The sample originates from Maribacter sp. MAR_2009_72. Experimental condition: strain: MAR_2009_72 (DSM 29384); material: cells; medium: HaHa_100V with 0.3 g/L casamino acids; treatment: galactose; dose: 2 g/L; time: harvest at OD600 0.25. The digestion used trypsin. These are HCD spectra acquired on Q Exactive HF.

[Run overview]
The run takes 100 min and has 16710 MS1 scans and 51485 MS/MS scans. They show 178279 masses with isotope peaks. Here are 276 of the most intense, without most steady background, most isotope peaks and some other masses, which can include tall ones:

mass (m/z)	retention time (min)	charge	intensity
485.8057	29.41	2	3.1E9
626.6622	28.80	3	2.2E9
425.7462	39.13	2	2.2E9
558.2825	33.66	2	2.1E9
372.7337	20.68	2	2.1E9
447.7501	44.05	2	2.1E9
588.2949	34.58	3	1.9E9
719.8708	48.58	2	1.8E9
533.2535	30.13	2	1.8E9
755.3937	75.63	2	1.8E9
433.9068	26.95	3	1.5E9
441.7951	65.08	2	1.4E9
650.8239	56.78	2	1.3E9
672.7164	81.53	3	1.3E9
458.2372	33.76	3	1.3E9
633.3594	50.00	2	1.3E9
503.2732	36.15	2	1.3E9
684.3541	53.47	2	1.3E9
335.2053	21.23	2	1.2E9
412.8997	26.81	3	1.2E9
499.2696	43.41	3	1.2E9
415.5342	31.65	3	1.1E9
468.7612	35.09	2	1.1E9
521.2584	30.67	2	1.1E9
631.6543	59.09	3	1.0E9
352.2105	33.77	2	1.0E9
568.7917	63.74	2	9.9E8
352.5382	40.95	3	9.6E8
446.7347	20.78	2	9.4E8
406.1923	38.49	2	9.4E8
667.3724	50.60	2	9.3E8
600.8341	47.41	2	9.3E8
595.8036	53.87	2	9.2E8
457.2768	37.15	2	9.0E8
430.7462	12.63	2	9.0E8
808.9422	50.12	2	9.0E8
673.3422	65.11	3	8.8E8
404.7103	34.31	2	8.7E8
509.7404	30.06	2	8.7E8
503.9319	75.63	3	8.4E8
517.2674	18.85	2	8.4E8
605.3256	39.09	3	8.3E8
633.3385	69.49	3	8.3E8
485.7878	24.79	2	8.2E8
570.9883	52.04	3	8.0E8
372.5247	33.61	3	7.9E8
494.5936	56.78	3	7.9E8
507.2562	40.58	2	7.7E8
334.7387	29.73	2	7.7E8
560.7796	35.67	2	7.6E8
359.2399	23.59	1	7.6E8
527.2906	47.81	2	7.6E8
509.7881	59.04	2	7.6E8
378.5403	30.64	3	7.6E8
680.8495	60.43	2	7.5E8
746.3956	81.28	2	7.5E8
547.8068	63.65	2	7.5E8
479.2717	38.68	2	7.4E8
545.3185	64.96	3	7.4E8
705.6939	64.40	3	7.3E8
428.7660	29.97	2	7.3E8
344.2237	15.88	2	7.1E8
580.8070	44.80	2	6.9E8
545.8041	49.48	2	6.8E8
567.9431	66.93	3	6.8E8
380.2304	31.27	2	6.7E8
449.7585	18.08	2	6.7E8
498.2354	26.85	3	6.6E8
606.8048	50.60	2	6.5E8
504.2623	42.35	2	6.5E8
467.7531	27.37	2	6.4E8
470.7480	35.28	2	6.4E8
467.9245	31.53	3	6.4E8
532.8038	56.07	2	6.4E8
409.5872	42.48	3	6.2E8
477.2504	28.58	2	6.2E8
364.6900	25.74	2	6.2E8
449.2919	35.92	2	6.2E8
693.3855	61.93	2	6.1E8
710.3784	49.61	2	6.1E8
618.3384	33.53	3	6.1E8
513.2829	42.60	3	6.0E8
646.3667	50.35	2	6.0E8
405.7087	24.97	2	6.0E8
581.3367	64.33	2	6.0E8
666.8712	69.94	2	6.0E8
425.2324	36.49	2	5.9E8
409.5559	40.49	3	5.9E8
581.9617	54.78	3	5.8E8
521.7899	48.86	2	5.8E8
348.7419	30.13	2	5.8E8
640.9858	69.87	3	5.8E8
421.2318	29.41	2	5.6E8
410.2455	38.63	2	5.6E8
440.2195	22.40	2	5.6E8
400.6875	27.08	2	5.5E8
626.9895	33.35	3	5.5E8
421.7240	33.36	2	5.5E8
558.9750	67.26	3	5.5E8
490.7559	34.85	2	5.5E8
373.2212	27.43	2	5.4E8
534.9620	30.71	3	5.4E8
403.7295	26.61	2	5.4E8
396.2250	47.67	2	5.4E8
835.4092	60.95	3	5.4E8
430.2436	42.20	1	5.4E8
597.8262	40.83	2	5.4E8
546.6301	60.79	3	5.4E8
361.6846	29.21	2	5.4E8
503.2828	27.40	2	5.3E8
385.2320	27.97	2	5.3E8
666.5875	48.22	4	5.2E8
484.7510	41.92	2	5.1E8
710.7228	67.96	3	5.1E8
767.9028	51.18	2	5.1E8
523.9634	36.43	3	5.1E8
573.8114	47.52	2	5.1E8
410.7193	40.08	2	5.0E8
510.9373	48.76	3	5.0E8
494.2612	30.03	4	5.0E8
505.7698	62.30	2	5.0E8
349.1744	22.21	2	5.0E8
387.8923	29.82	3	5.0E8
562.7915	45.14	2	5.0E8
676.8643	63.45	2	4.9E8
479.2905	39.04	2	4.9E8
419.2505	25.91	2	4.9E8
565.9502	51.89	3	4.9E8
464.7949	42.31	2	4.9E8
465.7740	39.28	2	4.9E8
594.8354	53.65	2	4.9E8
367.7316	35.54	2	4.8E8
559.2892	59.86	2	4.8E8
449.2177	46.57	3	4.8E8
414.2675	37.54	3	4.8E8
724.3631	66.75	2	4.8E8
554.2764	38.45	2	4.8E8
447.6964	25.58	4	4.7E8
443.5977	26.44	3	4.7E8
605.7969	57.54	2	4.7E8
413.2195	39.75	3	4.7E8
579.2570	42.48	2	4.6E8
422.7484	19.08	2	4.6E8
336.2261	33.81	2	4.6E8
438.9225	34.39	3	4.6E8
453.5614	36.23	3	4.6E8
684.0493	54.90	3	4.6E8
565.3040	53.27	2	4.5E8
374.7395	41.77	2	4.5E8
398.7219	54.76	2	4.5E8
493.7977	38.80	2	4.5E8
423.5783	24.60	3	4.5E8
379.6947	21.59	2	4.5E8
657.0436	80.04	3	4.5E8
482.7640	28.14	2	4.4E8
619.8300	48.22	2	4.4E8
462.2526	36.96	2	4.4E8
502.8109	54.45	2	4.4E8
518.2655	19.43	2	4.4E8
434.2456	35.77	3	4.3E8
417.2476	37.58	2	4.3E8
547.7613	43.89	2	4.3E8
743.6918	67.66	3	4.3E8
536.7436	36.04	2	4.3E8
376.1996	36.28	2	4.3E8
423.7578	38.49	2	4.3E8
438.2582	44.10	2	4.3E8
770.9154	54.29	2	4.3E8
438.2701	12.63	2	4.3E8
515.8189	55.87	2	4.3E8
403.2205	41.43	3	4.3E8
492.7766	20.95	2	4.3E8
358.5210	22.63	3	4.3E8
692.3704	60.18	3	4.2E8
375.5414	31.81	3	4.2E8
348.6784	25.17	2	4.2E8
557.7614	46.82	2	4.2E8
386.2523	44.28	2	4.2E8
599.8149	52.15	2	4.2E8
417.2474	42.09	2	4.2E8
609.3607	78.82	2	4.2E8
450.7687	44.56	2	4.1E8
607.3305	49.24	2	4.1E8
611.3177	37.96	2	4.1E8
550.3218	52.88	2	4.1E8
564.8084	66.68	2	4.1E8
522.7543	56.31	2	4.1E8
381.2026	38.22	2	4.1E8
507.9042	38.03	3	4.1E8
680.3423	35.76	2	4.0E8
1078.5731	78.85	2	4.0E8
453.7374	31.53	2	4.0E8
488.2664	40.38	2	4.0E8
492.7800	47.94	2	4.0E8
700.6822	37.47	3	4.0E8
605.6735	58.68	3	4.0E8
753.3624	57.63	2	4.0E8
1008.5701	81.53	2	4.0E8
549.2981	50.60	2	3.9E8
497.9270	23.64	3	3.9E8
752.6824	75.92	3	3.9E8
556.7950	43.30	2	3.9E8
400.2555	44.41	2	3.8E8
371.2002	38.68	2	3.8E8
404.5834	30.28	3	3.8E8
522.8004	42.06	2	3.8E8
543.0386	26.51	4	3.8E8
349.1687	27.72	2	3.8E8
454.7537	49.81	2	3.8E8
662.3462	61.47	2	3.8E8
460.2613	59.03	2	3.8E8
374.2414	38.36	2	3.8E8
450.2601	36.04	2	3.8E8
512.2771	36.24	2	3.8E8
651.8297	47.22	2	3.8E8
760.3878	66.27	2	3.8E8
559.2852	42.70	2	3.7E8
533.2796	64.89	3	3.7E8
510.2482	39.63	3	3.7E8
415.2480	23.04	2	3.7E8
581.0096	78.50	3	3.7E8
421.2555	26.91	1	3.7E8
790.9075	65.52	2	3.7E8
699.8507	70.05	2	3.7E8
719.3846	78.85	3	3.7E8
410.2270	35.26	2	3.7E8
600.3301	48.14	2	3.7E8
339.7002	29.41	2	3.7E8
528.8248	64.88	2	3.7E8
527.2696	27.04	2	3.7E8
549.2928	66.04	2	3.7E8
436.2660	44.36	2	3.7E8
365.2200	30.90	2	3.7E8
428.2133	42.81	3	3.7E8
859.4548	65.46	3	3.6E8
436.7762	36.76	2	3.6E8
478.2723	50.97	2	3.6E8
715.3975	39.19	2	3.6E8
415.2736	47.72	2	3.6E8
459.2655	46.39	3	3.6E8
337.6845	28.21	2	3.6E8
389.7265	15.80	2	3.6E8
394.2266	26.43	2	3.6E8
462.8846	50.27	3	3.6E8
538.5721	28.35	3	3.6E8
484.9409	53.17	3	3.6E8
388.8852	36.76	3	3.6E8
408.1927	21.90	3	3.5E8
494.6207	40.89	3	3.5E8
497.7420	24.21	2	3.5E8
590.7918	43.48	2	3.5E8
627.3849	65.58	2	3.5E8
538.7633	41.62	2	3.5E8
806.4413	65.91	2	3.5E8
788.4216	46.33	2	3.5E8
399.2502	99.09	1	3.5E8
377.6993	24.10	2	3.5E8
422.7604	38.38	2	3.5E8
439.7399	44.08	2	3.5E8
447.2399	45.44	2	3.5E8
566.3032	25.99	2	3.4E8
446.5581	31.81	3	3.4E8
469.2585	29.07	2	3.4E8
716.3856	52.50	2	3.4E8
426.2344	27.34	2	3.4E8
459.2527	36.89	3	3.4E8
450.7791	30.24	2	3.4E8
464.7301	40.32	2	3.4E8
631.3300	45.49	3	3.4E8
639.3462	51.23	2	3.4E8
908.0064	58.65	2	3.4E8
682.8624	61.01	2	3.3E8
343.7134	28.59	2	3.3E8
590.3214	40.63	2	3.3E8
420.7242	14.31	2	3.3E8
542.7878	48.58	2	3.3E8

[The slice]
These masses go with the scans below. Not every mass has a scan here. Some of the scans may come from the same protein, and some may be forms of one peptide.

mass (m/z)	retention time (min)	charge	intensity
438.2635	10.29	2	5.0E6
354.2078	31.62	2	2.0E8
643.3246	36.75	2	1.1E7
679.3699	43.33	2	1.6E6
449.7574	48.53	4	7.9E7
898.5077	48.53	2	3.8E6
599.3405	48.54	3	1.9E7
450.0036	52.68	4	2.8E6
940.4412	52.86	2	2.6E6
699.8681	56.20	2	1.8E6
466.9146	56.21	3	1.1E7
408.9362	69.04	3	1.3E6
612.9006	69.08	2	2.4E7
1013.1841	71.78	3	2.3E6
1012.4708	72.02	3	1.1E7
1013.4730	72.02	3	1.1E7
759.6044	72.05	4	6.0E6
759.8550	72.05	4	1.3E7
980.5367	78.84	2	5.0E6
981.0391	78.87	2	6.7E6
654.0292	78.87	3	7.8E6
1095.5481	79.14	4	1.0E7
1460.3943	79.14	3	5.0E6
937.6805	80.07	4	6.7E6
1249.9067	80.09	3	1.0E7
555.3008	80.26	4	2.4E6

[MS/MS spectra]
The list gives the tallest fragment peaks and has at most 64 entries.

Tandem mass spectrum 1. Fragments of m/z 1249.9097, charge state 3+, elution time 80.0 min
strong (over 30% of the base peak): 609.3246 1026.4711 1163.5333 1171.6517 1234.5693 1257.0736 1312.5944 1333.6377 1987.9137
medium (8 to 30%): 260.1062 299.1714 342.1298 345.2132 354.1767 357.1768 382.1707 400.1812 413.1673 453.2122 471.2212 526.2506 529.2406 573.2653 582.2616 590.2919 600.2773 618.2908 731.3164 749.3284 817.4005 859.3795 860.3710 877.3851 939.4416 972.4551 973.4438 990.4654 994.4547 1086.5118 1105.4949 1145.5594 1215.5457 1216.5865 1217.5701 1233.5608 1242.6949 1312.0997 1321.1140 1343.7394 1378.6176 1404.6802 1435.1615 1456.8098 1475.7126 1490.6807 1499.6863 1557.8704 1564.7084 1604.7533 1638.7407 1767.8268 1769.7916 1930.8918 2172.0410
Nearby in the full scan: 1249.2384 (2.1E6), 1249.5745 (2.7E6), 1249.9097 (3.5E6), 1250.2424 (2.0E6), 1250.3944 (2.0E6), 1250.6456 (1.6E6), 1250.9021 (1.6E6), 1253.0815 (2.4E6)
First choice: GGLGDAFMQLDQPEDALGYYEAAVAHSTNDYTTPK isolated at M+2
Confidence: high, 99%
Assignments: y3 at 345.2132 | y5 at 609.3246 | y8 at 939.4416 | y9 at 1026.4711 | y10 at 1163.5333 | y10^2 at 582.2616 | y11 at 1234.5693 | y12 at 1333.6377 | y13 at 1404.6802 | y14 at 1475.7126 | y15 at 1604.7533 | y16 at 1767.8268 | y17 at 1930.8918 | y18 at 1987.9137 | y18^2 at 994.4547 | y20 at 2172.0410 | y20^2 at 1086.5118 | y23^2 at 1257.0736 | y24^2 at 1321.1140 | y25^2 at 1378.6176 | y26^2 at 1435.1615 | y28^2 at 1564.7084 | b5 at 400.1812 | b6 at 471.2212 | b7 at 618.2908 | b8 at 749.3284 | b9 at 877.3851 | b10 at 990.4654 | b11 at 1105.4949 | b12 at 1233.5608 | y10-H2O^2 at 573.2653 | y24-H2O^2 at 1312.0997 | y27-NH3^2 at 1490.6807 | b5-H2O at 382.1707 | b6-H2O at 453.2122 | b7-H2O at 600.2773 | b8-H2O at 731.3164 | b9-H2O at 859.3795 | b9-NH3 at 860.3710 | b10-H2O at 972.4551 | b10-NH3 at 973.4438 | b12-H2O at 1215.5457 | b13-H2O at 1312.5944 | a7 at 590.2919 | int MQ at 260.1062 | int PED at 342.1298 | int QLD at 357.1768 | int PEDA at 413.1673 | int PEDAL at 526.2506

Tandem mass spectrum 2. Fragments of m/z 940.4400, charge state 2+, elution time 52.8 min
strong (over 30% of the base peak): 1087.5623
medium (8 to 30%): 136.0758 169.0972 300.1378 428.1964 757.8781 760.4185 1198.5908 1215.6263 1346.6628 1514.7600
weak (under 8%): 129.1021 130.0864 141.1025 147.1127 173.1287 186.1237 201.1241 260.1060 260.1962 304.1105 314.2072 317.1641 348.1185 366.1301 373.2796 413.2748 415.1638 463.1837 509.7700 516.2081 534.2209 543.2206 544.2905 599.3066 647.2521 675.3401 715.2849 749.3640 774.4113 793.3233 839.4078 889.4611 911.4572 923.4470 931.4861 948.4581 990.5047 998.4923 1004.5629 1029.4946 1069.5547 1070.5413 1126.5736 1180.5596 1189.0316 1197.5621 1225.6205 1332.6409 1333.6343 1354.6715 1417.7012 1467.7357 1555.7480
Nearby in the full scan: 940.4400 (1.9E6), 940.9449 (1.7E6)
First choice: DSYPAMQPTEGNTDLLK
Confidence: high, 99%
Assignments: y1 at 147.1127 | y2 at 260.1962 | y3 at 373.2796 | y7 at 760.4185 | y8 at 889.4611 | y9 at 990.5047 | y10 at 1087.5623 | y10^2 at 544.2905 | y11 at 1215.6263 | y12 at 1346.6628 | y13 at 1417.7012 | y14 at 1514.7600 | y14^2 at 757.8781 | y15^2 at 839.4078 | b3 at 366.1301 | b4 at 463.1837 | b5 at 534.2209 | b7 at 793.3233 | y1-H2O at 129.1021 | y1-NH3 at 130.0864 | y10-H2O at 1069.5547 | y10-NH3 at 1070.5413 | y11-NH3 at 1198.5908 | y11-H2O^2 at 599.3066 | y14-NH3^2 at 749.3640 | b3-H2O at 348.1185 | b5-H2O at 516.2081 | b6-H2O at 647.2521 | int PA-CO at 141.1025 | int PA at 169.0972 | int MQ at 260.1060 | int PAM at 300.1378 | int PAMQ at 428.1964 | Y immonium at 136.0758

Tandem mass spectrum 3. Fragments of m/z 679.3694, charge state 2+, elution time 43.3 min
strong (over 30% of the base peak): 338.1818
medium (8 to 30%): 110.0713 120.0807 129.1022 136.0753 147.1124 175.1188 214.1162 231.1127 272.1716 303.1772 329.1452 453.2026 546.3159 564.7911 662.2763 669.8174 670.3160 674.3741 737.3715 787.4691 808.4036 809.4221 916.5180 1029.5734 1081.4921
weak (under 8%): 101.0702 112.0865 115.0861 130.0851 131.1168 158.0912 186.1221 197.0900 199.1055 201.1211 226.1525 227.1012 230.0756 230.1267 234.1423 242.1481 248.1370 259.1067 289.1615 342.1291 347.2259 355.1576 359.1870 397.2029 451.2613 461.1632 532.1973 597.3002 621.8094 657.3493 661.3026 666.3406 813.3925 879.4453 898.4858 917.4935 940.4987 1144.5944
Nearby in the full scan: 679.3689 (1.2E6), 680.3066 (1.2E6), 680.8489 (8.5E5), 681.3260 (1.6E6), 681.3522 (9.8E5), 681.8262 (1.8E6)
First choice: VNDIELQAQLSK
Confidence: high, 99%
Assignments: y1 at 147.1124 | y2 at 234.1423 | y3 at 347.2259 | y5 at 546.3159 | y6 at 674.3741 | y7 at 787.4691 | y8 at 916.5180 | y9 at 1029.5734 | y10 at 1144.5944 | b2 at 214.1162 | b3 at 329.1452 | y1-H2O at 129.1022 | y1-NH3 at 130.0851 | y6-NH3 at 657.3493 | y8-H2O at 898.4858 | b2-NH3 at 197.0900 | b6-H2O at 666.3406 | a2 at 186.1221 | Q immonium at 101.0702

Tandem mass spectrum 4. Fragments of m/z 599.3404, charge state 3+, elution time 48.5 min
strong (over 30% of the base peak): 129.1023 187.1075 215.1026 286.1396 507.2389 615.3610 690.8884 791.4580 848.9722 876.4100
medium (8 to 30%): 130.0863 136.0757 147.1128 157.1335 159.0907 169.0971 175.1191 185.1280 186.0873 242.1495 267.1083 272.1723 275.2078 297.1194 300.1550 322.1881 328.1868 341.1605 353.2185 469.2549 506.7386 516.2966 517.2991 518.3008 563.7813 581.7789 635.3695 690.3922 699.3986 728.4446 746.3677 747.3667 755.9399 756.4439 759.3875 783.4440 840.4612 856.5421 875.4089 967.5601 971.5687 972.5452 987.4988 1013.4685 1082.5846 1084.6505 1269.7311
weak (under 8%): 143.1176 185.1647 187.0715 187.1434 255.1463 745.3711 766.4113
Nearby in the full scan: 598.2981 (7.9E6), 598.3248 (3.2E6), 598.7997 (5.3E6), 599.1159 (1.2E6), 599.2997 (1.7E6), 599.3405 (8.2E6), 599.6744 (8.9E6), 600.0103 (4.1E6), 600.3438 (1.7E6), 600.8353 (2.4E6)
First choice: VDALQGQIDKLPGWKK
Confidence: high, 99%
Assignments: y1 at 147.1128 | y2 at 275.2078 | y5 at 615.3610 | y6 at 728.4446 | y7 at 856.5421 | y8 at 971.5687 | y9 at 1084.6505 | y11 at 1269.7311 | y11^2 at 635.3695 | y12^2 at 699.3986 | y13^2 at 755.9399 | y14^2 at 791.4580 | y15^2 at 848.9722 | b2 at 215.1026 | b3 at 286.1396 | y1-H2O at 129.1023 | y1-NH3 at 130.0863 | y12-H2O^2 at 690.3922 | y12-NH3^2 at 690.8884 | y15-NH3^2 at 840.4612 | a2 at 187.1075 | int AL-CO at 157.1335 | int AL at 185.1280 | int QG at 186.0873 | int DA at 187.0715 | int LQ at 242.1495 | int DAL at 300.1550 | int PGW at 341.1605 | int PGWK at 469.2549 | W immonium at 159.0907 | y13^2 13C at 756.4439

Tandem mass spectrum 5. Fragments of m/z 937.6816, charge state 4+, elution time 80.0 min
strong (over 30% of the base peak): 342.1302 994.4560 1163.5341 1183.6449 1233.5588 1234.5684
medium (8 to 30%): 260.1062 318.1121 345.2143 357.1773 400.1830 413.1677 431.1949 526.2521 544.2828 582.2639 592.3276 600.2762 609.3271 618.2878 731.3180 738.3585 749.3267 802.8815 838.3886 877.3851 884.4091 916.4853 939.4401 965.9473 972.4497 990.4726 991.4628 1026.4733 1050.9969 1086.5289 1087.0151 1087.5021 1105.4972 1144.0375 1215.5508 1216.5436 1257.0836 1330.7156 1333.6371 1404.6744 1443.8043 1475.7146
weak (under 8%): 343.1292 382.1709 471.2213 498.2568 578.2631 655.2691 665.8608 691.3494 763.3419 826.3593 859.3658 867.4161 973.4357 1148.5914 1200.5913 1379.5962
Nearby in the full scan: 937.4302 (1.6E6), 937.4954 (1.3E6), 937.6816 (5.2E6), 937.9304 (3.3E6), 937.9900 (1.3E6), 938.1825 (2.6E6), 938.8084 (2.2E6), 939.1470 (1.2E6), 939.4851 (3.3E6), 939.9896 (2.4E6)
First choice: GGLGDAFMQLDQPEDALGYYEAAVAHSTNDYTTPK isolated at M+2
Confidence: high, 99%
Assignments: y3 at 345.2143 | y5 at 609.3271 | y7 at 838.3886 | y8 at 939.4401 | y9 at 1026.4733 | y10 at 1163.5341 | y10^2 at 582.2639 | y11 at 1234.5684 | y12 at 1333.6371 | y13 at 1404.6744 | y14 at 1475.7146 | y14^2 at 738.3585 | y15^2 at 802.8815 | y16^2 at 884.4091 | y17^2 at 965.9473 | y18^2 at 994.4560 | y19^2 at 1050.9969 | y21^2 at 1144.0375 | y23^2 at 1257.0836 | b5 at 400.1830 | b6 at 471.2213 | b7 at 618.2878 | b8 at 749.3267 | b9 at 877.3851 | b10 at 990.4726 | b11 at 1105.4972 | b12 at 1233.5588 | b5-H2O at 382.1709 | b7-H2O at 600.2762 | b8-H2O at 731.3180 | b10-H2O at 972.4497 | b10-NH3 at 973.4357 | b12-H2O at 1215.5508 | b12-NH3 at 1216.5436 | int MQ at 260.1062 | int PED at 342.1302 | int QLD at 357.1773 | int PEDA at 413.1677 | int PEDAL at 526.2521

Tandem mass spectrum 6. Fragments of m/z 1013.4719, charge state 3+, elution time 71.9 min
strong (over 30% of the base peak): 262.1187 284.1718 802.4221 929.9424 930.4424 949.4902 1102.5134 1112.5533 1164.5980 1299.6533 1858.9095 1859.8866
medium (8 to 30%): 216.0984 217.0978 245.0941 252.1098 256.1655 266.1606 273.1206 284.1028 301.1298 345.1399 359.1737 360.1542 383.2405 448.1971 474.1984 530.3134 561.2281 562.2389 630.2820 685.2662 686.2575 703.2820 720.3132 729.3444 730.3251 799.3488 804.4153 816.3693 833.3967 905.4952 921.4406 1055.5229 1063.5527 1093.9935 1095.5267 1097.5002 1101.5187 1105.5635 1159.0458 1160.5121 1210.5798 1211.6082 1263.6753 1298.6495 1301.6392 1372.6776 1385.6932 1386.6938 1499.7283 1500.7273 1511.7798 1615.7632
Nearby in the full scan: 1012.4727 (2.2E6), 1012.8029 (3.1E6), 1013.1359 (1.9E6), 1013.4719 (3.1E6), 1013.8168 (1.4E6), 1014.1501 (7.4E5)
First choice: FNWNSAISQDPFDN[Deamidated]STVYFGSQFVHK isolated at M+2
Confidence: medium, 70%
Could also be: FNWNSAISQ[Deamidated]DPFDNSTVYFGSQFVHK isolated at M+2 [very low, 15%]; none of these [very low, 15%]
Assignments under the best match: y2 at 284.1718 | y3 at 383.2405 | y4 at 530.3134 | y7 at 802.4221 | y8 at 949.4902 | y9 at 1112.5533 | y10 at 1211.6082 | y19^2 at 1102.5134 | y20^2 at 1159.0458 | b2 at 262.1187 | b3 at 448.1971 | b4 at 562.2389 | b6 at 720.3132 | b7 at 833.3967 | y2-H2O at 266.1606 | y9-NH3 at 1095.5267 | y19-NH3^2 at 1093.9935 | b2-NH3 at 245.0941 | b6-NH3 at 703.2820 | b7-NH3 at 816.3693 | int NSA at 273.1206 | int DPF at 360.1542

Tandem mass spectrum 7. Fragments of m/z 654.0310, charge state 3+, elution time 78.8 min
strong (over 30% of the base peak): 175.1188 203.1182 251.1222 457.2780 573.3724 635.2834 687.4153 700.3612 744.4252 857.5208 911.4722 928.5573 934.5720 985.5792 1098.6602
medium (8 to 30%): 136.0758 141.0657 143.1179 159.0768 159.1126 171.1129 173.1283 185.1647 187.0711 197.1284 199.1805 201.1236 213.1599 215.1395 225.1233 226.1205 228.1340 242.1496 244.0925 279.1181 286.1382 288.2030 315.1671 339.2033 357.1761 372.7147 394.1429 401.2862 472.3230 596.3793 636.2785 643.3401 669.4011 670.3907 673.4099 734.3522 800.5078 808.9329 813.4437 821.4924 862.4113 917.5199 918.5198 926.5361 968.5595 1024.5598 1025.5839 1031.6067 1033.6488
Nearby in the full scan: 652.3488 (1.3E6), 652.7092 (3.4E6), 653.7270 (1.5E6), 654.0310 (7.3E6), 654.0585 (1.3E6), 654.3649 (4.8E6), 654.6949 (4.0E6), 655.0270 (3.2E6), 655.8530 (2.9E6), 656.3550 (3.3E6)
First choice: FMDLGAVQLGAGLNTALLR
Confidence: high, 99%
Assignments: y1 at 175.1188 | y2 at 288.2030 | y3 at 401.2862 | y4 at 472.3230 | y5 at 573.3724 | y6 at 687.4153 | y8 at 857.5208 | y9 at 928.5573 | y10 at 985.5792 | y11 at 1098.6602 | b2 at 279.1181 | b3 at 394.1429 | b6 at 635.2834 | b7 at 734.3522 | b8 at 862.4113 | y6-H2O at 669.4011 | y6-NH3 at 670.3907 | y10-NH3 at 968.5595 | a2 at 251.1222 | int LG-CO at 143.1179 | int LG at 171.1129 | int VQ at 228.1340 | int QL at 242.1496 | int DLG at 286.1382 | int DLGA at 357.1761

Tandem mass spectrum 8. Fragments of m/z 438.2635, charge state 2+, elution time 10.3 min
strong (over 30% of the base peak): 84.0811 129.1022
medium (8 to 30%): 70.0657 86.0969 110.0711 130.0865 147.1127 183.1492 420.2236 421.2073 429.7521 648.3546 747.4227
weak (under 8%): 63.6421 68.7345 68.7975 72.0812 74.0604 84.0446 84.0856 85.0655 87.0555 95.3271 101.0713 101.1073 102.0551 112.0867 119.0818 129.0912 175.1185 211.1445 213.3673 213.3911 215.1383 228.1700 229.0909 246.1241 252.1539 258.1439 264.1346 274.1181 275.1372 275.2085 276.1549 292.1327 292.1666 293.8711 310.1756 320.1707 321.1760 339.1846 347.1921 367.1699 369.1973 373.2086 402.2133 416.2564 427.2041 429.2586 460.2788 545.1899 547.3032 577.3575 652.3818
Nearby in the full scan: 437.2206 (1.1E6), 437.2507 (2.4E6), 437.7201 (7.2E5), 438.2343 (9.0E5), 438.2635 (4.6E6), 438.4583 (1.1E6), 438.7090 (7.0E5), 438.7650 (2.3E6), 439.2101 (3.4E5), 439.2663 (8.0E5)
First choice: KVTSLAEK
Confidence: high, 99%
Assignments: y1 at 147.1127 | y2 at 276.1549 | y3 at 347.1921 | y4 at 460.2788 | y5 at 547.3032 | y6 at 648.3546 | y7 at 747.4227 | b2 at 228.1700 | y1-H2O at 129.1022 | y1-NH3 at 130.0865 | y2-H2O at 258.1439 | b2-NH3 at 211.1445 | a1 at 101.1073 | p-H2O^2 at 429.2586 | p-NH3^2 at 429.7521 | int TSLA at 373.2086 | V immonium at 72.0812 | T immonium at 74.0604 | E-H2O immonium at 84.0446 | K-NH3 immonium at 84.0811 | L/I immonium at 86.0969 | E immonium at 102.0551

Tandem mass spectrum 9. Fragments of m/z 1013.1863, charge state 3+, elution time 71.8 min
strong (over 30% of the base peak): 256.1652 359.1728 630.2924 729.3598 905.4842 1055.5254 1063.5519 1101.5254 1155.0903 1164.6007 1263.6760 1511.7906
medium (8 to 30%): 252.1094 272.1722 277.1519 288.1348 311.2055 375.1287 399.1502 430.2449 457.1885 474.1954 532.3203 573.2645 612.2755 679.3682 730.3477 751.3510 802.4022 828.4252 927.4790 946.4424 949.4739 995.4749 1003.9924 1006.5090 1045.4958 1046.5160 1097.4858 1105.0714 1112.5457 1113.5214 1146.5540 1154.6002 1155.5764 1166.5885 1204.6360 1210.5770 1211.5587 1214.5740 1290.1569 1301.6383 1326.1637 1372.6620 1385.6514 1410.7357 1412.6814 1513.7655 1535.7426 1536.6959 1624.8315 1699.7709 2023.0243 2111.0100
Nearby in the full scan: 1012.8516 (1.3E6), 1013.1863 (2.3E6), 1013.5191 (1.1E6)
First choice: VGVMAGDVVVSPGDEITFVTGTPFEGTAKR isolated at M+1
Confidence: high, 99%
Assignments: y5 at 532.3203 | y8 at 905.4842 | y10 at 1063.5519 | y11 at 1164.6007 | y12 at 1263.6760 | y13 at 1410.7357 | y14 at 1511.7906 | y19 at 2023.0243 | y20^2 at 1055.5254 | y21^2 at 1105.0714 | y22^2 at 1154.6002 | y25^2 at 1290.1569 | b3 at 256.1652 | b7 at 630.2924 | b8 at 729.3598 | b9 at 828.4252 | b15 at 1412.6814 | y10-NH3 at 1046.5160 | b7-H2O at 612.2755 | int GVMA at 359.1728 | int PGDE at 399.1502

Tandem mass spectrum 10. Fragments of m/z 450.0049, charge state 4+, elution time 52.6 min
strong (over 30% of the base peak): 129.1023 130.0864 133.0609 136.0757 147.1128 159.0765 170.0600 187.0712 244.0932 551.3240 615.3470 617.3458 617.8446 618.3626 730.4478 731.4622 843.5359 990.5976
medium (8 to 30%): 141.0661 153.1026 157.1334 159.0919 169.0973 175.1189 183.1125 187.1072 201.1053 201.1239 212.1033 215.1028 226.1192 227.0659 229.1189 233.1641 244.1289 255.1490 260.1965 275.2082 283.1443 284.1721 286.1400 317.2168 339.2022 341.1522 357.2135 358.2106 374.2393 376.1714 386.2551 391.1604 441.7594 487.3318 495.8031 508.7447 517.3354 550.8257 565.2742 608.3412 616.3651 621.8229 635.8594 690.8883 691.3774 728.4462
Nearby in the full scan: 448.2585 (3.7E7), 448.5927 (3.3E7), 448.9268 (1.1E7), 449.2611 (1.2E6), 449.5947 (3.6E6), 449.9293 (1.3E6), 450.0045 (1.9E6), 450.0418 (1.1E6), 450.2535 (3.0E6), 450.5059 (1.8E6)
Relative to scan 4, the neutral mass is about 0.99 Da heavier. The peaks in common include scan 4's b2, b3, y1, y2 and y6. Shifted by that mass, divided by the ion's charge: that scan's y11^2 to 635.8594.
First choice: VDALQGQ[Deamidated]IDKLPGWKK
Confidence: low, 60%
Could also be: VDALQGQIDKLPGWKK isolated at M+1 [very low, 10%]; none of these [very low, 30%]
Assignments under the best match: y1 at 147.1128 | y2 at 275.2082 | y6 at 728.4462 | y11^2 at 635.8594 | b2 at 215.1028 | b3 at 286.1400 | y1-H2O at 129.1023 | y1-NH3 at 130.0864 | y12-H2O^2 at 690.8883 | y12-NH3^2 at 691.3774 | a2 at 187.1072 | W immonium at 159.0919

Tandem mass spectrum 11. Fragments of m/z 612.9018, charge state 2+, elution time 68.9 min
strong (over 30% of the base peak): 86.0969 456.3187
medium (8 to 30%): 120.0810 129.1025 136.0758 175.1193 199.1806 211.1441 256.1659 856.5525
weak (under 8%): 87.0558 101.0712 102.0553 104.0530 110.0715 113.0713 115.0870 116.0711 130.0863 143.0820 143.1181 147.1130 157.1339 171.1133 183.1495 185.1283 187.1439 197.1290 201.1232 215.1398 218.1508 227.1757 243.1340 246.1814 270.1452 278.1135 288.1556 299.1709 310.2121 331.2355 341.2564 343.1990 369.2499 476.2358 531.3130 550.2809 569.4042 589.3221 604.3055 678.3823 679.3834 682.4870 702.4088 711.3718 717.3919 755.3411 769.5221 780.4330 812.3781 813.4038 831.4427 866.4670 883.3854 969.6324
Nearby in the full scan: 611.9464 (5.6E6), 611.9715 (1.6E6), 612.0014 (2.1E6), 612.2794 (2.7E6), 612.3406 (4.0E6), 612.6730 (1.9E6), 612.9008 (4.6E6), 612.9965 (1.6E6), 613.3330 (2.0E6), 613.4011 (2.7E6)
First choice: AALISSIIPLVK
Confidence: high, 99%
Assignments: y1 at 147.1130 | y2 at 246.1814 | y4 at 456.3187 | y5 at 569.4042 | y6 at 682.4870 | y7 at 769.5221 | y8 at 856.5525 | y9 at 969.6324 | b2 at 143.0820 | b3 at 256.1659 | b4 at 369.2499 | y1-H2O at 129.1025 | y1-NH3 at 130.0863 | y3-H2O at 341.2564 | a2 at 115.0870 | int AL-CO at 157.1339 | int IP-CO at 183.1495 | int AL at 185.1283 | int LI-CO at 199.1806 | int IS at 201.1232 | int IP at 211.1441 | int LI at 227.1757 | int ISS-H2O at 270.1452 | int ISS at 288.1556 | int PLV at 310.2121 | L/I immonium at 86.0969
Likely also present: QKELTEYLELLEEAK (3+, m/z 612.66): y2 at 218.1508 | y4 at 476.2358 | y5 at 589.3221 | y6 at 702.4088 | y7 at 831.4427

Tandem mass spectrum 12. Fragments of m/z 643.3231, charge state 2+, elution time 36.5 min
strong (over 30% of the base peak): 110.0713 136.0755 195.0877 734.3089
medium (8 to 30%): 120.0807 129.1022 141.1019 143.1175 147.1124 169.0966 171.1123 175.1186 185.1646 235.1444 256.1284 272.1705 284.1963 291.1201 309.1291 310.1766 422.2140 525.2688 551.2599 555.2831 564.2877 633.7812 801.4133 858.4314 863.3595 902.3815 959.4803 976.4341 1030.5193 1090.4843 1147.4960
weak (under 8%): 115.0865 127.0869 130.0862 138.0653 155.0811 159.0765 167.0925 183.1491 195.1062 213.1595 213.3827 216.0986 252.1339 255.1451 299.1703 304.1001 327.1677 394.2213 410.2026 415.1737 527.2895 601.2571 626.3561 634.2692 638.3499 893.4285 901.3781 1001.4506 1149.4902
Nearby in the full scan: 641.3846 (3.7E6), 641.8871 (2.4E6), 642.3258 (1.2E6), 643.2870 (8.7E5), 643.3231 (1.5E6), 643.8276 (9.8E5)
First choice: TGPATGYLSQYK
Confidence: high, 99%
Assignments: y1 at 147.1124 | y2 at 310.1766 | y4 at 525.2688 | y5 at 638.3499 | y6 at 801.4133 | y7 at 858.4314 | y8 at 959.4803 | y9 at 1030.5193 | y10^2 at 564.2877 | b2 at 159.0765 | b3 at 256.1284 | b4 at 327.1677 | y1-H2O at 129.1022 | y1-NH3 at 130.0862 | y10-H2O^2 at 555.2831 | b5-H2O at 410.2026 | a4 at 299.1703 | Y immonium at 136.0755

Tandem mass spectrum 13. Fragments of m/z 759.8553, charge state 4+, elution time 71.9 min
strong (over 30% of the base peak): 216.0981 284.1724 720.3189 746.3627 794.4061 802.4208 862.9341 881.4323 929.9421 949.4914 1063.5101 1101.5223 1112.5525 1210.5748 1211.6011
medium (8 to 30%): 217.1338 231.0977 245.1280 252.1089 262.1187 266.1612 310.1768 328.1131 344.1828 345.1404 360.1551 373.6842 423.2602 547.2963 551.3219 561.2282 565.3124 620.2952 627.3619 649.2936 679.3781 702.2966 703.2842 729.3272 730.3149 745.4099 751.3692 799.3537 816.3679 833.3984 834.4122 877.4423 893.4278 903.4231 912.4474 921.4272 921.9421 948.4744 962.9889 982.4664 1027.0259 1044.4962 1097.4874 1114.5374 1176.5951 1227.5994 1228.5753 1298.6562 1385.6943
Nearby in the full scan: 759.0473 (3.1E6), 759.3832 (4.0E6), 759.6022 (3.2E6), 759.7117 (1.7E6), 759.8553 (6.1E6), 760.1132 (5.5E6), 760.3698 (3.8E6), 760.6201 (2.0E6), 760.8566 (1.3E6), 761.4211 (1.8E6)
First choice: FNWNSAISQDPFDNSTVYFGSQFVHK isolated at M+1
Confidence: fairly high, 85%
Could also be: none of these [very low, 15%]
Assignments: y2 at 284.1724 | y6 at 745.4099 | y7 at 802.4208 | y8 at 949.4914 | y9 at 1112.5525 | b2 at 262.1187 | b6 at 720.3189 | b7 at 833.3984 | y2-H2O at 266.1612 | y22-H2O^2 at 1228.5753 | b6-H2O at 702.2966 | b6-NH3 at 703.2842 | b7-NH3 at 816.3679 | int DPF at 360.1551 | int PFDNS at 561.2282

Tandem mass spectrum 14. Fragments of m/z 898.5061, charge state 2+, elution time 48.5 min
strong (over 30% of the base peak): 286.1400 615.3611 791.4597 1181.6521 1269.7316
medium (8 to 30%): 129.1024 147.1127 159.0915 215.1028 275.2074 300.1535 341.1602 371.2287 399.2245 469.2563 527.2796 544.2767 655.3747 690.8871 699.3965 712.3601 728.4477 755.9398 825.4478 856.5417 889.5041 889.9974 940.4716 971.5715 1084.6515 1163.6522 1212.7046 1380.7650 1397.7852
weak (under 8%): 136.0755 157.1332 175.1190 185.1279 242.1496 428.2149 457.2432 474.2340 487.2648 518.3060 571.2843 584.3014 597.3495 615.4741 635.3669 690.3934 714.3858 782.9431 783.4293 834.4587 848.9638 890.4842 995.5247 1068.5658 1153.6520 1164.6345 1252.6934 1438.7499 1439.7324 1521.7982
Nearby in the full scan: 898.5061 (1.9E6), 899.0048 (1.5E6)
Same neutral mass as scan 4, at another charge and at about the same time. The peaks in common include that scan's y8, y9, y11, y11^2, y12^2, y13^2, y14^2 and y15^2.
First choice: VDALQGQIDKLPGWKK
Confidence: high, 99%
Assignments: y1 at 147.1127 | y2 at 275.2074 | y4 at 518.3060 | y5 at 615.3611 | y6 at 728.4477 | y7 at 856.5417 | y8 at 971.5715 | y9 at 1084.6515 | y10 at 1212.7046 | y11 at 1269.7316 | y11^2 at 635.3669 | y12 at 1397.7852 | y12^2 at 699.3965 | y13^2 at 755.9398 | y14^2 at 791.4597 | y15^2 at 848.9638 | b2 at 215.1028 | b3 at 286.1400 | b4 at 399.2245 | b5 at 527.2796 | b6 at 584.3014 | b7 at 712.3601 | b8 at 825.4478 | b9 at 940.4716 | b10 at 1068.5658 | b11 at 1181.6521 | b14 at 1521.7982 | y1-H2O at 129.1024 | y11-NH3 at 1252.6934 | y12-NH3 at 1380.7650 | y12-H2O^2 at 690.3934 | y12-NH3^2 at 690.8871 | y14-NH3^2 at 782.9431 | b11-H2O at 1163.6522 | b11-NH3 at 1164.6345 | a4 at 371.2287 | a11 at 1153.6520 | p-H2O^2 at 889.5041 | p-NH3^2 at 889.9974 | int AL-CO at 157.1332 | int AL at 185.1279 | int LQ at 242.1496 | int DAL at 300.1535 | int PGW at 341.1602 | int DALQ at 428.2149 | int PGWK at 469.2563 | W immonium at 159.0915

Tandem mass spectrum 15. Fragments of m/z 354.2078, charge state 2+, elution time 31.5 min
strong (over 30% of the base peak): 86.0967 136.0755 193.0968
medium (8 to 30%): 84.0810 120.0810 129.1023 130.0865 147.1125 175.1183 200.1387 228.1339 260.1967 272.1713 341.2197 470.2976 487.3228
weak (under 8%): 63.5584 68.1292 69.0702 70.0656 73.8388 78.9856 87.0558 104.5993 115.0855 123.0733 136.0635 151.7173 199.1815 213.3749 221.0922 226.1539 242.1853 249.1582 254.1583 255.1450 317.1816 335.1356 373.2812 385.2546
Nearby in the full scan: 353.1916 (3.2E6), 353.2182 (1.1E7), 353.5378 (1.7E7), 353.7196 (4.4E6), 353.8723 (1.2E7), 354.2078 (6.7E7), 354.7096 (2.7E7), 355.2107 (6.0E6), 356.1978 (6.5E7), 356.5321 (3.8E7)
First choice: unknown

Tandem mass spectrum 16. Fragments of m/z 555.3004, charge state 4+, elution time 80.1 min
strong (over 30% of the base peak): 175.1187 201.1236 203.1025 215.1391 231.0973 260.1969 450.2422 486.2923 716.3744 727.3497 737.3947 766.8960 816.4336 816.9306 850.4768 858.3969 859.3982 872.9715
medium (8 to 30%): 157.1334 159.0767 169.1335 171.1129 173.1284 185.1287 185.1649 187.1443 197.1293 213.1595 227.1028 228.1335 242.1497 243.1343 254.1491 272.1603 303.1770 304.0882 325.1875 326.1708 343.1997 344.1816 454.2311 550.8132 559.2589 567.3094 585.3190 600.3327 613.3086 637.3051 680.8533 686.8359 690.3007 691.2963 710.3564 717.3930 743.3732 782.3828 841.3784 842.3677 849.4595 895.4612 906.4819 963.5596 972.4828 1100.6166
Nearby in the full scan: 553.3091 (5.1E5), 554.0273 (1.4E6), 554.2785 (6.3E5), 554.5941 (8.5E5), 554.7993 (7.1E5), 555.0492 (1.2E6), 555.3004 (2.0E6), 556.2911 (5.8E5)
First choice: AGITEIVTAMEHLIHNPEIK isolated at M+2
Confidence: high, 99%
Assignments: y2 at 260.1969 | y4 at 486.2923 | y5 at 600.3327 | y6 at 737.3947 | y7 at 850.4768 | y8 at 963.5596 | y9 at 1100.6166 | y9^2 at 550.8132 | y11^2 at 680.8533 | y12^2 at 716.3744 | y13^2 at 766.8960 | y14^2 at 816.4336 | y15^2 at 872.9715 | b3 at 242.1497 | b4 at 343.1997 | b6 at 585.3190 | b4-H2O at 325.1875 | b6-H2O at 567.3094 | int GIT-H2O at 254.1491 | int GIT at 272.1603 | int ITE-H2O at 326.1708 | int ITE at 344.1816 | int NPEI at 454.2311 | y14^2 13C at 816.9306

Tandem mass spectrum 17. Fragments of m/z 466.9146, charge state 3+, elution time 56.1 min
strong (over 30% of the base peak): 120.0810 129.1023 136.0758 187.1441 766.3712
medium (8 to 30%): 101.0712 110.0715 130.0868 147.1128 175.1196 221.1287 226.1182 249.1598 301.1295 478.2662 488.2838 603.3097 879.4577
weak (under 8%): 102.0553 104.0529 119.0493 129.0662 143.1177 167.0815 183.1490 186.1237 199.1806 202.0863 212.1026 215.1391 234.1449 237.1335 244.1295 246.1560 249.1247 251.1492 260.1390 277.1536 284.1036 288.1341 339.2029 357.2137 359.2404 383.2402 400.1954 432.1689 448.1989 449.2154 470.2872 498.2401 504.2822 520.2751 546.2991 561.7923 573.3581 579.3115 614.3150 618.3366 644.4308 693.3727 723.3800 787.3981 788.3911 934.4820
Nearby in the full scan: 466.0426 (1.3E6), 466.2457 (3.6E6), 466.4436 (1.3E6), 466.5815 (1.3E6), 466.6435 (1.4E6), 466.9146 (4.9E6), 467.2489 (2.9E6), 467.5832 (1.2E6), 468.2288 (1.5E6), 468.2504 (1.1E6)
First choice: YLDKLYDELAR
Confidence: high, 99%
Assignments: y1 at 175.1196 | y2 at 246.1560 | y3 at 359.2404 | y4 at 488.2838 | y5 at 603.3097 | y6 at 766.3712 | y7 at 879.4577 | y8^2 at 504.2822 | y9^2 at 561.7923 | y10^2 at 618.3366 | b2 at 277.1536 | b4 at 520.2751 | a2 at 249.1598 | int LDK at 357.2137 | E immonium at 102.0553 | Y immonium at 136.0758

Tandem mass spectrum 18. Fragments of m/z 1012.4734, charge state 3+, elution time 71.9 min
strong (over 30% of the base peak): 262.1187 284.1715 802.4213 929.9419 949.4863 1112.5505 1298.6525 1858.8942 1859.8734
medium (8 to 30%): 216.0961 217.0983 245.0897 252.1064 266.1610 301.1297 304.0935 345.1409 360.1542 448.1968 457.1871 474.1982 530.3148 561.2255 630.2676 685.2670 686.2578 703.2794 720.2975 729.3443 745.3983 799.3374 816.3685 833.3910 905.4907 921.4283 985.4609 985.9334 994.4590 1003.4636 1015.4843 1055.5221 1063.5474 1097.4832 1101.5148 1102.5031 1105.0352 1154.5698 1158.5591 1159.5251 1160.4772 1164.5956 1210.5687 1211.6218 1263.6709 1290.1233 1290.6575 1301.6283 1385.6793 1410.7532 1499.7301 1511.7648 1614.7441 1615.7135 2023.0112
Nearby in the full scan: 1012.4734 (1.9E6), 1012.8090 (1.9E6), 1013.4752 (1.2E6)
First choice: FNWNSAISQDPFDNSTVYFGSQFVHK
Confidence: fairly high, 90%
Assignments: y2 at 284.1715 | y4 at 530.3148 | y6 at 745.3983 | y7 at 802.4213 | y8 at 949.4863 | y9 at 1112.5505 | y10 at 1211.6218 | y17^2 at 994.4590 | y20^2 at 1158.5591 | b2 at 262.1187 | b3 at 448.1968 | b7 at 833.3910 | y2-H2O at 266.1610 | y17-H2O^2 at 985.4609 | b2-NH3 at 245.0897 | b6-NH3 at 703.2794 | b7-NH3 at 816.3685 | int DPF at 360.1542 | int PFDN at 474.1982 | int PFDNS at 561.2255

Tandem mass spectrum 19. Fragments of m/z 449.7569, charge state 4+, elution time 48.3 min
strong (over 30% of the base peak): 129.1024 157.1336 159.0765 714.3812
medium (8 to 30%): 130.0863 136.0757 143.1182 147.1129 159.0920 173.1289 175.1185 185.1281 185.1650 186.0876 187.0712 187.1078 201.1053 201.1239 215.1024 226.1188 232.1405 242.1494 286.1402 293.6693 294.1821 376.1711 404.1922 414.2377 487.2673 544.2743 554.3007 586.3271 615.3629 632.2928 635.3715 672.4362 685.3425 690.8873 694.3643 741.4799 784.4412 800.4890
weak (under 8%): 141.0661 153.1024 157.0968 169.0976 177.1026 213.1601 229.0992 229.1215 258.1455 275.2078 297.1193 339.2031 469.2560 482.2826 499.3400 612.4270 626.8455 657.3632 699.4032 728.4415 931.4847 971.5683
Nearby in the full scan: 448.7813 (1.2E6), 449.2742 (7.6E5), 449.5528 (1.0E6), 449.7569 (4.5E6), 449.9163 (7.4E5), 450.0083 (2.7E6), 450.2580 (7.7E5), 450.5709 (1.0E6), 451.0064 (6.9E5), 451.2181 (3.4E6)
The same neutral mass as scan 14, at another charge and at about the same time. Recurring here: that scan's b3, y1, y2, y5, y6, y8, y11^2 and y12^2.
First choice: VDALQGQIDKLPGWKK
Confidence: high, 99%
Assignments: y1 at 147.1129 | y2 at 275.2078 | y5 at 615.3629 | y6 at 728.4415 | y8 at 971.5683 | y11^2 at 635.3715 | y12^2 at 699.4032 | b2 at 215.1024 | b3 at 286.1402 | y1-H2O at 129.1024 | y1-NH3 at 130.0863 | y12-NH3^2 at 690.8873 | a2 at 187.1078 | a3 at 258.1455 | int PGWK at 469.2560 | W immonium at 159.0920

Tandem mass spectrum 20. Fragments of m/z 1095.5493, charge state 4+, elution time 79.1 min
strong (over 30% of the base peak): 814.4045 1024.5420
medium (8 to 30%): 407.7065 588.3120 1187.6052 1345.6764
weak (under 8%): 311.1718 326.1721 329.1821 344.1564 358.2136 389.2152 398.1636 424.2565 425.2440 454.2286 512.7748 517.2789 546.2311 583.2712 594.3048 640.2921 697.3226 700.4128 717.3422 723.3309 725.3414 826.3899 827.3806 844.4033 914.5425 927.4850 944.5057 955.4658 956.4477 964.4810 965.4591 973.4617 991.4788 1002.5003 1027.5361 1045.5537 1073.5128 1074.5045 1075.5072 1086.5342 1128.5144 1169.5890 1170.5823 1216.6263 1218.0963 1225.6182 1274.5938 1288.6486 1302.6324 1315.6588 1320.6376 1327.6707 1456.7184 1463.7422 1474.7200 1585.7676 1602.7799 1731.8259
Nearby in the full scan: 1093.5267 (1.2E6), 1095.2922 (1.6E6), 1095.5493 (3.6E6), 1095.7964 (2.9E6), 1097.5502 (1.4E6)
First choice: QVTIGDETFTLDKPFLVMATQNPVEQEGTYPLPEAQVDR isolated at M+2
Confidence: fairly high, 90%
Assignments: y3 at 389.2152 | y4 at 517.2789 | y5 at 588.3120 | y7 at 814.4045 | y7^2 at 407.7065 | y8 at 927.4850 | y9 at 1024.5420 | y9^2 at 512.7748 | y10 at 1187.6052 | y10^2 at 594.3048 | y11 at 1288.6486 | y12 at 1345.6764 | y13 at 1474.7200 | y14 at 1602.7799 | y15 at 1731.8259 | y17^2 at 964.4810 | b3 at 329.1821 | b8 at 844.4033 | b9 at 991.4788 | b12 at 1320.6376 | b22^2 at 1225.6182 | y10-H2O at 1169.5890 | y10-NH3 at 1170.5823 | y12-H2O at 1327.6707 | y13-H2O at 1456.7184 | y14-NH3 at 1585.7676 | y17-H2O^2 at 955.4658 | b3-H2O at 311.1718 | b4-H2O at 424.2565 | b4-NH3 at 425.2440 | b7-H2O at 725.3414 | b8-H2O at 826.3899 | b8-NH3 at 827.3806 | b9-H2O at 973.4617 | b10-H2O at 1074.5045 | b10-NH3 at 1075.5072 | b12-H2O at 1302.6324 | b22-H2O^2 at 1216.6263 | int PVE at 326.1721 | int TQN at 344.1564 | int PFL at 358.2136 | int PVEQ at 454.2286 | int PVEQE at 583.2712 | int PVEQEG at 640.2921

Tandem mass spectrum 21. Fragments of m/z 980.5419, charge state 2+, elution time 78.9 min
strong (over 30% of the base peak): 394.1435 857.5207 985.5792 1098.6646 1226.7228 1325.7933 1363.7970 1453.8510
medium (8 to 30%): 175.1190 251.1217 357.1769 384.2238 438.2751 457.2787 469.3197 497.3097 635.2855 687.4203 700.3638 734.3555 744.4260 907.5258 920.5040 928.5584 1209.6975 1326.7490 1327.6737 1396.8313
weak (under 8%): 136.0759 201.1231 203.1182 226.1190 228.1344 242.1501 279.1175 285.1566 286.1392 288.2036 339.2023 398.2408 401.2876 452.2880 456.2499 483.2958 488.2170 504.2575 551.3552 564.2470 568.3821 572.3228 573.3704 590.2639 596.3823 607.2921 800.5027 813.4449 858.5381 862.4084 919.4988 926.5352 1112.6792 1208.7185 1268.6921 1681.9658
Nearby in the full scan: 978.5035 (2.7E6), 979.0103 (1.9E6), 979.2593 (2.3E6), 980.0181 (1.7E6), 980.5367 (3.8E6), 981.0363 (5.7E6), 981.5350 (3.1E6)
Same neutral mass as scan 7, in a different charge state and at about the same time. Recurring here: that scan's y2, y3, y5, y6, y8, y9, y10 and y11.
First choice: FMDLGAVQLGAGLNTALLR
Confidence: high, 99%
Assignments: y1 at 175.1190 | y2 at 288.2036 | y3 at 401.2876 | y5 at 573.3704 | y6 at 687.4203 | y7 at 800.5027 | y8 at 857.5207 | y9 at 928.5584 | y10 at 985.5792 | y11 at 1098.6646 | y12 at 1226.7228 | y13 at 1325.7933 | y14 at 1396.8313 | y15 at 1453.8510 | y17 at 1681.9658 | b2 at 279.1175 | b3 at 394.1435 | b5 at 564.2470 | b6 at 635.2855 | b7 at 734.3555 | b8 at 862.4084 | y12-H2O at 1208.7185 | y12-NH3 at 1209.6975 | a2 at 251.1217 | a6 at 607.2921 | int VQ at 228.1344 | int QL at 242.1501 | int GLN at 285.1566 | int DLG at 286.1392 | int DLGA at 357.1769 | int VQLG at 398.2408

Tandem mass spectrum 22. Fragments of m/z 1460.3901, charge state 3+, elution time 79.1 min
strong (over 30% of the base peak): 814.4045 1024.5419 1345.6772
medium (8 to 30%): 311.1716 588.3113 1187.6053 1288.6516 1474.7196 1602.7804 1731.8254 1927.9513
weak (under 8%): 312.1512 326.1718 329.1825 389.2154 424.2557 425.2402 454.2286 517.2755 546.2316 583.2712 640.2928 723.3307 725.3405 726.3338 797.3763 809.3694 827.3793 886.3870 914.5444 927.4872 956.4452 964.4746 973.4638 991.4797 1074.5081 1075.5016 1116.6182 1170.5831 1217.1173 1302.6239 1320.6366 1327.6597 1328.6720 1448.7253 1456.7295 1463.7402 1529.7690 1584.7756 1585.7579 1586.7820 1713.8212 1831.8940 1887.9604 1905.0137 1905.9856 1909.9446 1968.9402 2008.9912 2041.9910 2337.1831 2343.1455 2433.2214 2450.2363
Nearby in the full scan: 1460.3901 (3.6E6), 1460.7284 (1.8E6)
First choice: QVTIGDETFTLDKPFLVMATQNPVEQEGTYPLPEAQVDR isolated at M+2
Confidence: low, 55%
Could also be: QVTIGDETFTLDKPFLVMATQ[Deamidated]NPVEQEGTYPLPEAQVDR isolated at M+1 [very low, 30%]; QVTIGDETFTLDKPFLVMATQN[Deamidated]PVEQEGTYPLPEAQVDR isolated at M+1 [very low, 15%]
Assignments under the best match: y3 at 389.2154 | y4 at 517.2755 | y5 at 588.3113 | y7 at 814.4045 | y8 at 927.4872 | y9 at 1024.5419 | y10 at 1187.6053 | y11 at 1288.6516 | y12 at 1345.6772 | y13 at 1474.7196 | y14 at 1602.7804 | y15 at 1731.8254 | y17 at 1927.9513 | y17^2 at 964.4746 | y18 at 2041.9910 | y28^2 at 1586.7820 | b3 at 329.1825 | b9 at 991.4797 | b12 at 1320.6366 | b13 at 1448.7253 | b17 at 1905.0137 | b22 at 2450.2363 | y7-NH3 at 797.3763 | y10-NH3 at 1170.5831 | y12-H2O at 1327.6597 | y13-H2O at 1456.7295 | y14-H2O at 1584.7756 | y14-NH3 at 1585.7579 | y15-H2O at 1713.8212 | y17-H2O at 1909.9446 | b3-H2O at 311.1716 | b3-NH3 at 312.1512 | b4-H2O at 424.2557 | b4-NH3 at 425.2402 | b7-H2O at 725.3405 | b7-NH3 at 726.3338 | b8-NH3 at 827.3793 | b9-H2O at 973.4638 | b10-H2O at 1074.5081 | b10-NH3 at 1075.5016 | b12-H2O at 1302.6239 | b17-NH3 at 1887.9604 | b22-NH3 at 2433.2214 | b22-NH3^2 at 1217.1173 | int PVE at 326.1718 | int PVEQ at 454.2286 | int PVEQE at 583.2712 | int PVEQEG at 640.2928 | y12-H2O 13C at 1328.6720

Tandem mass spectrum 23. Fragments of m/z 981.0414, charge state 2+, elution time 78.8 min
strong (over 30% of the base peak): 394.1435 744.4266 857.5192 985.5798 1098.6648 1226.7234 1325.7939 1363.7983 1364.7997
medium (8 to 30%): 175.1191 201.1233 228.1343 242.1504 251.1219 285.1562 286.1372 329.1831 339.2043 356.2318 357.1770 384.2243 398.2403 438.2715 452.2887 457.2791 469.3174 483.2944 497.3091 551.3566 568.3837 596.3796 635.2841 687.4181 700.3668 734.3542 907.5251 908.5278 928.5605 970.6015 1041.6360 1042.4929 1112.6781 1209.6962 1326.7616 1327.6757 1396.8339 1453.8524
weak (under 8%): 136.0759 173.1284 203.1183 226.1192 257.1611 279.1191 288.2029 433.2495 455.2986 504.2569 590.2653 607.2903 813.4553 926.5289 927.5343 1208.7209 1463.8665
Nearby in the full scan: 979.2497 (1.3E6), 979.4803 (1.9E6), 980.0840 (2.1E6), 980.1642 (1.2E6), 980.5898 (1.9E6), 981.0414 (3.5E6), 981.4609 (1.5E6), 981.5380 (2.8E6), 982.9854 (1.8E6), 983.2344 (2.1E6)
First choice: FMDLGAVQLGAGLNTALLR isolated at M+1
Confidence: high, 99%
Assignments: y1 at 175.1191 | y2 at 288.2029 | y6 at 687.4181 | y8 at 857.5192 | y9 at 928.5605 | y10 at 985.5798 | y11 at 1098.6648 | y12 at 1226.7234 | y13 at 1325.7939 | y14 at 1396.8339 | y15 at 1453.8524 | b2 at 279.1191 | b3 at 394.1435 | b6 at 635.2841 | b7 at 734.3542 | y4-NH3 at 455.2986 | y12-H2O at 1208.7209 | y12-NH3 at 1209.6962 | a2 at 251.1219 | a6 at 607.2903 | int VQ at 228.1343 | int QL at 242.1504 | int GLN at 285.1562 | int LNT at 329.1831 | int DLGA at 357.1770 | int VQLG at 398.2403

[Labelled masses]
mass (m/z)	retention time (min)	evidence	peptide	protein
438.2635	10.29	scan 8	KVTSLAEK	-
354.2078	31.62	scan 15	unlabelled	-
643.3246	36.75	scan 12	TGPATGYLSQYK	-
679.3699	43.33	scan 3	VNDIELQAQLSK	-
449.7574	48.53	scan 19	VDALQGQIDKLPGWKK	-
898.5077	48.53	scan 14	VDALQGQIDKLPGWKK	-
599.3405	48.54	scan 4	VDALQGQIDKLPGWKK	-
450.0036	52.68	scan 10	VDALQGQ[Deamidated]IDKLPGWKK (uncertain)	-
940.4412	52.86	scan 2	DSYPAMQPTEGNTDLLK	-
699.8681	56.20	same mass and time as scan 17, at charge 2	YLDKLYDELAR	-
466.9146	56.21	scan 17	YLDKLYDELAR	-
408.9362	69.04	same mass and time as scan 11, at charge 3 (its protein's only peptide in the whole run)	AALISSIIPLVK	Pimeloyl-ACP methyl ester carboxylesterase (A0ABY0U777) (rests on one peptide)
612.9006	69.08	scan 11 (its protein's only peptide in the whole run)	AALISSIIPLVK	Pimeloyl-ACP methyl ester carboxylesterase (A0ABY0U777) (rests on one peptide)
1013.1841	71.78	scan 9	VGVMAGDVVVSPGDEITFVTGTPFEGTAKR isolated at M+1	-
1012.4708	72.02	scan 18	FNWNSAISQDPFDNSTVYFGSQFVHK	-
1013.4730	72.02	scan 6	FNWNSAISQDPFDN[Deamidated]STVYFGSQFVHK isolated at M+2 (uncertain)	-
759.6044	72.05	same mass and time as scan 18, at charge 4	FNWNSAISQDPFDNSTVYFGSQFVHK	-
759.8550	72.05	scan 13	FNWNSAISQDPFDNSTVYFGSQFVHK isolated at M+1	-
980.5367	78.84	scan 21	FMDLGAVQLGAGLNTALLR	-
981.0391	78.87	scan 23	FMDLGAVQLGAGLNTALLR isolated at M+1	-
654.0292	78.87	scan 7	FMDLGAVQLGAGLNTALLR	-
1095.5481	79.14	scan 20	QVTIGDETFTLDKPFLVMATQNPVEQEGTYPLPEAQVDR isolated at M+2	-
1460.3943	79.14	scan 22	QVTIGDETFTLDKPFLVMATQNPVEQEGTYPLPEAQVDR isolated at M+2 (uncertain)	-
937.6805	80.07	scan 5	GGLGDAFMQLDQPEDALGYYEAAVAHSTNDYTTPK isolated at M+2	-
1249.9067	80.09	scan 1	GGLGDAFMQLDQPEDALGYYEAAVAHSTNDYTTPK isolated at M+2	-
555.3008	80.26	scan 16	AGITEIVTAMEHLIHNPEIK isolated at M+2	-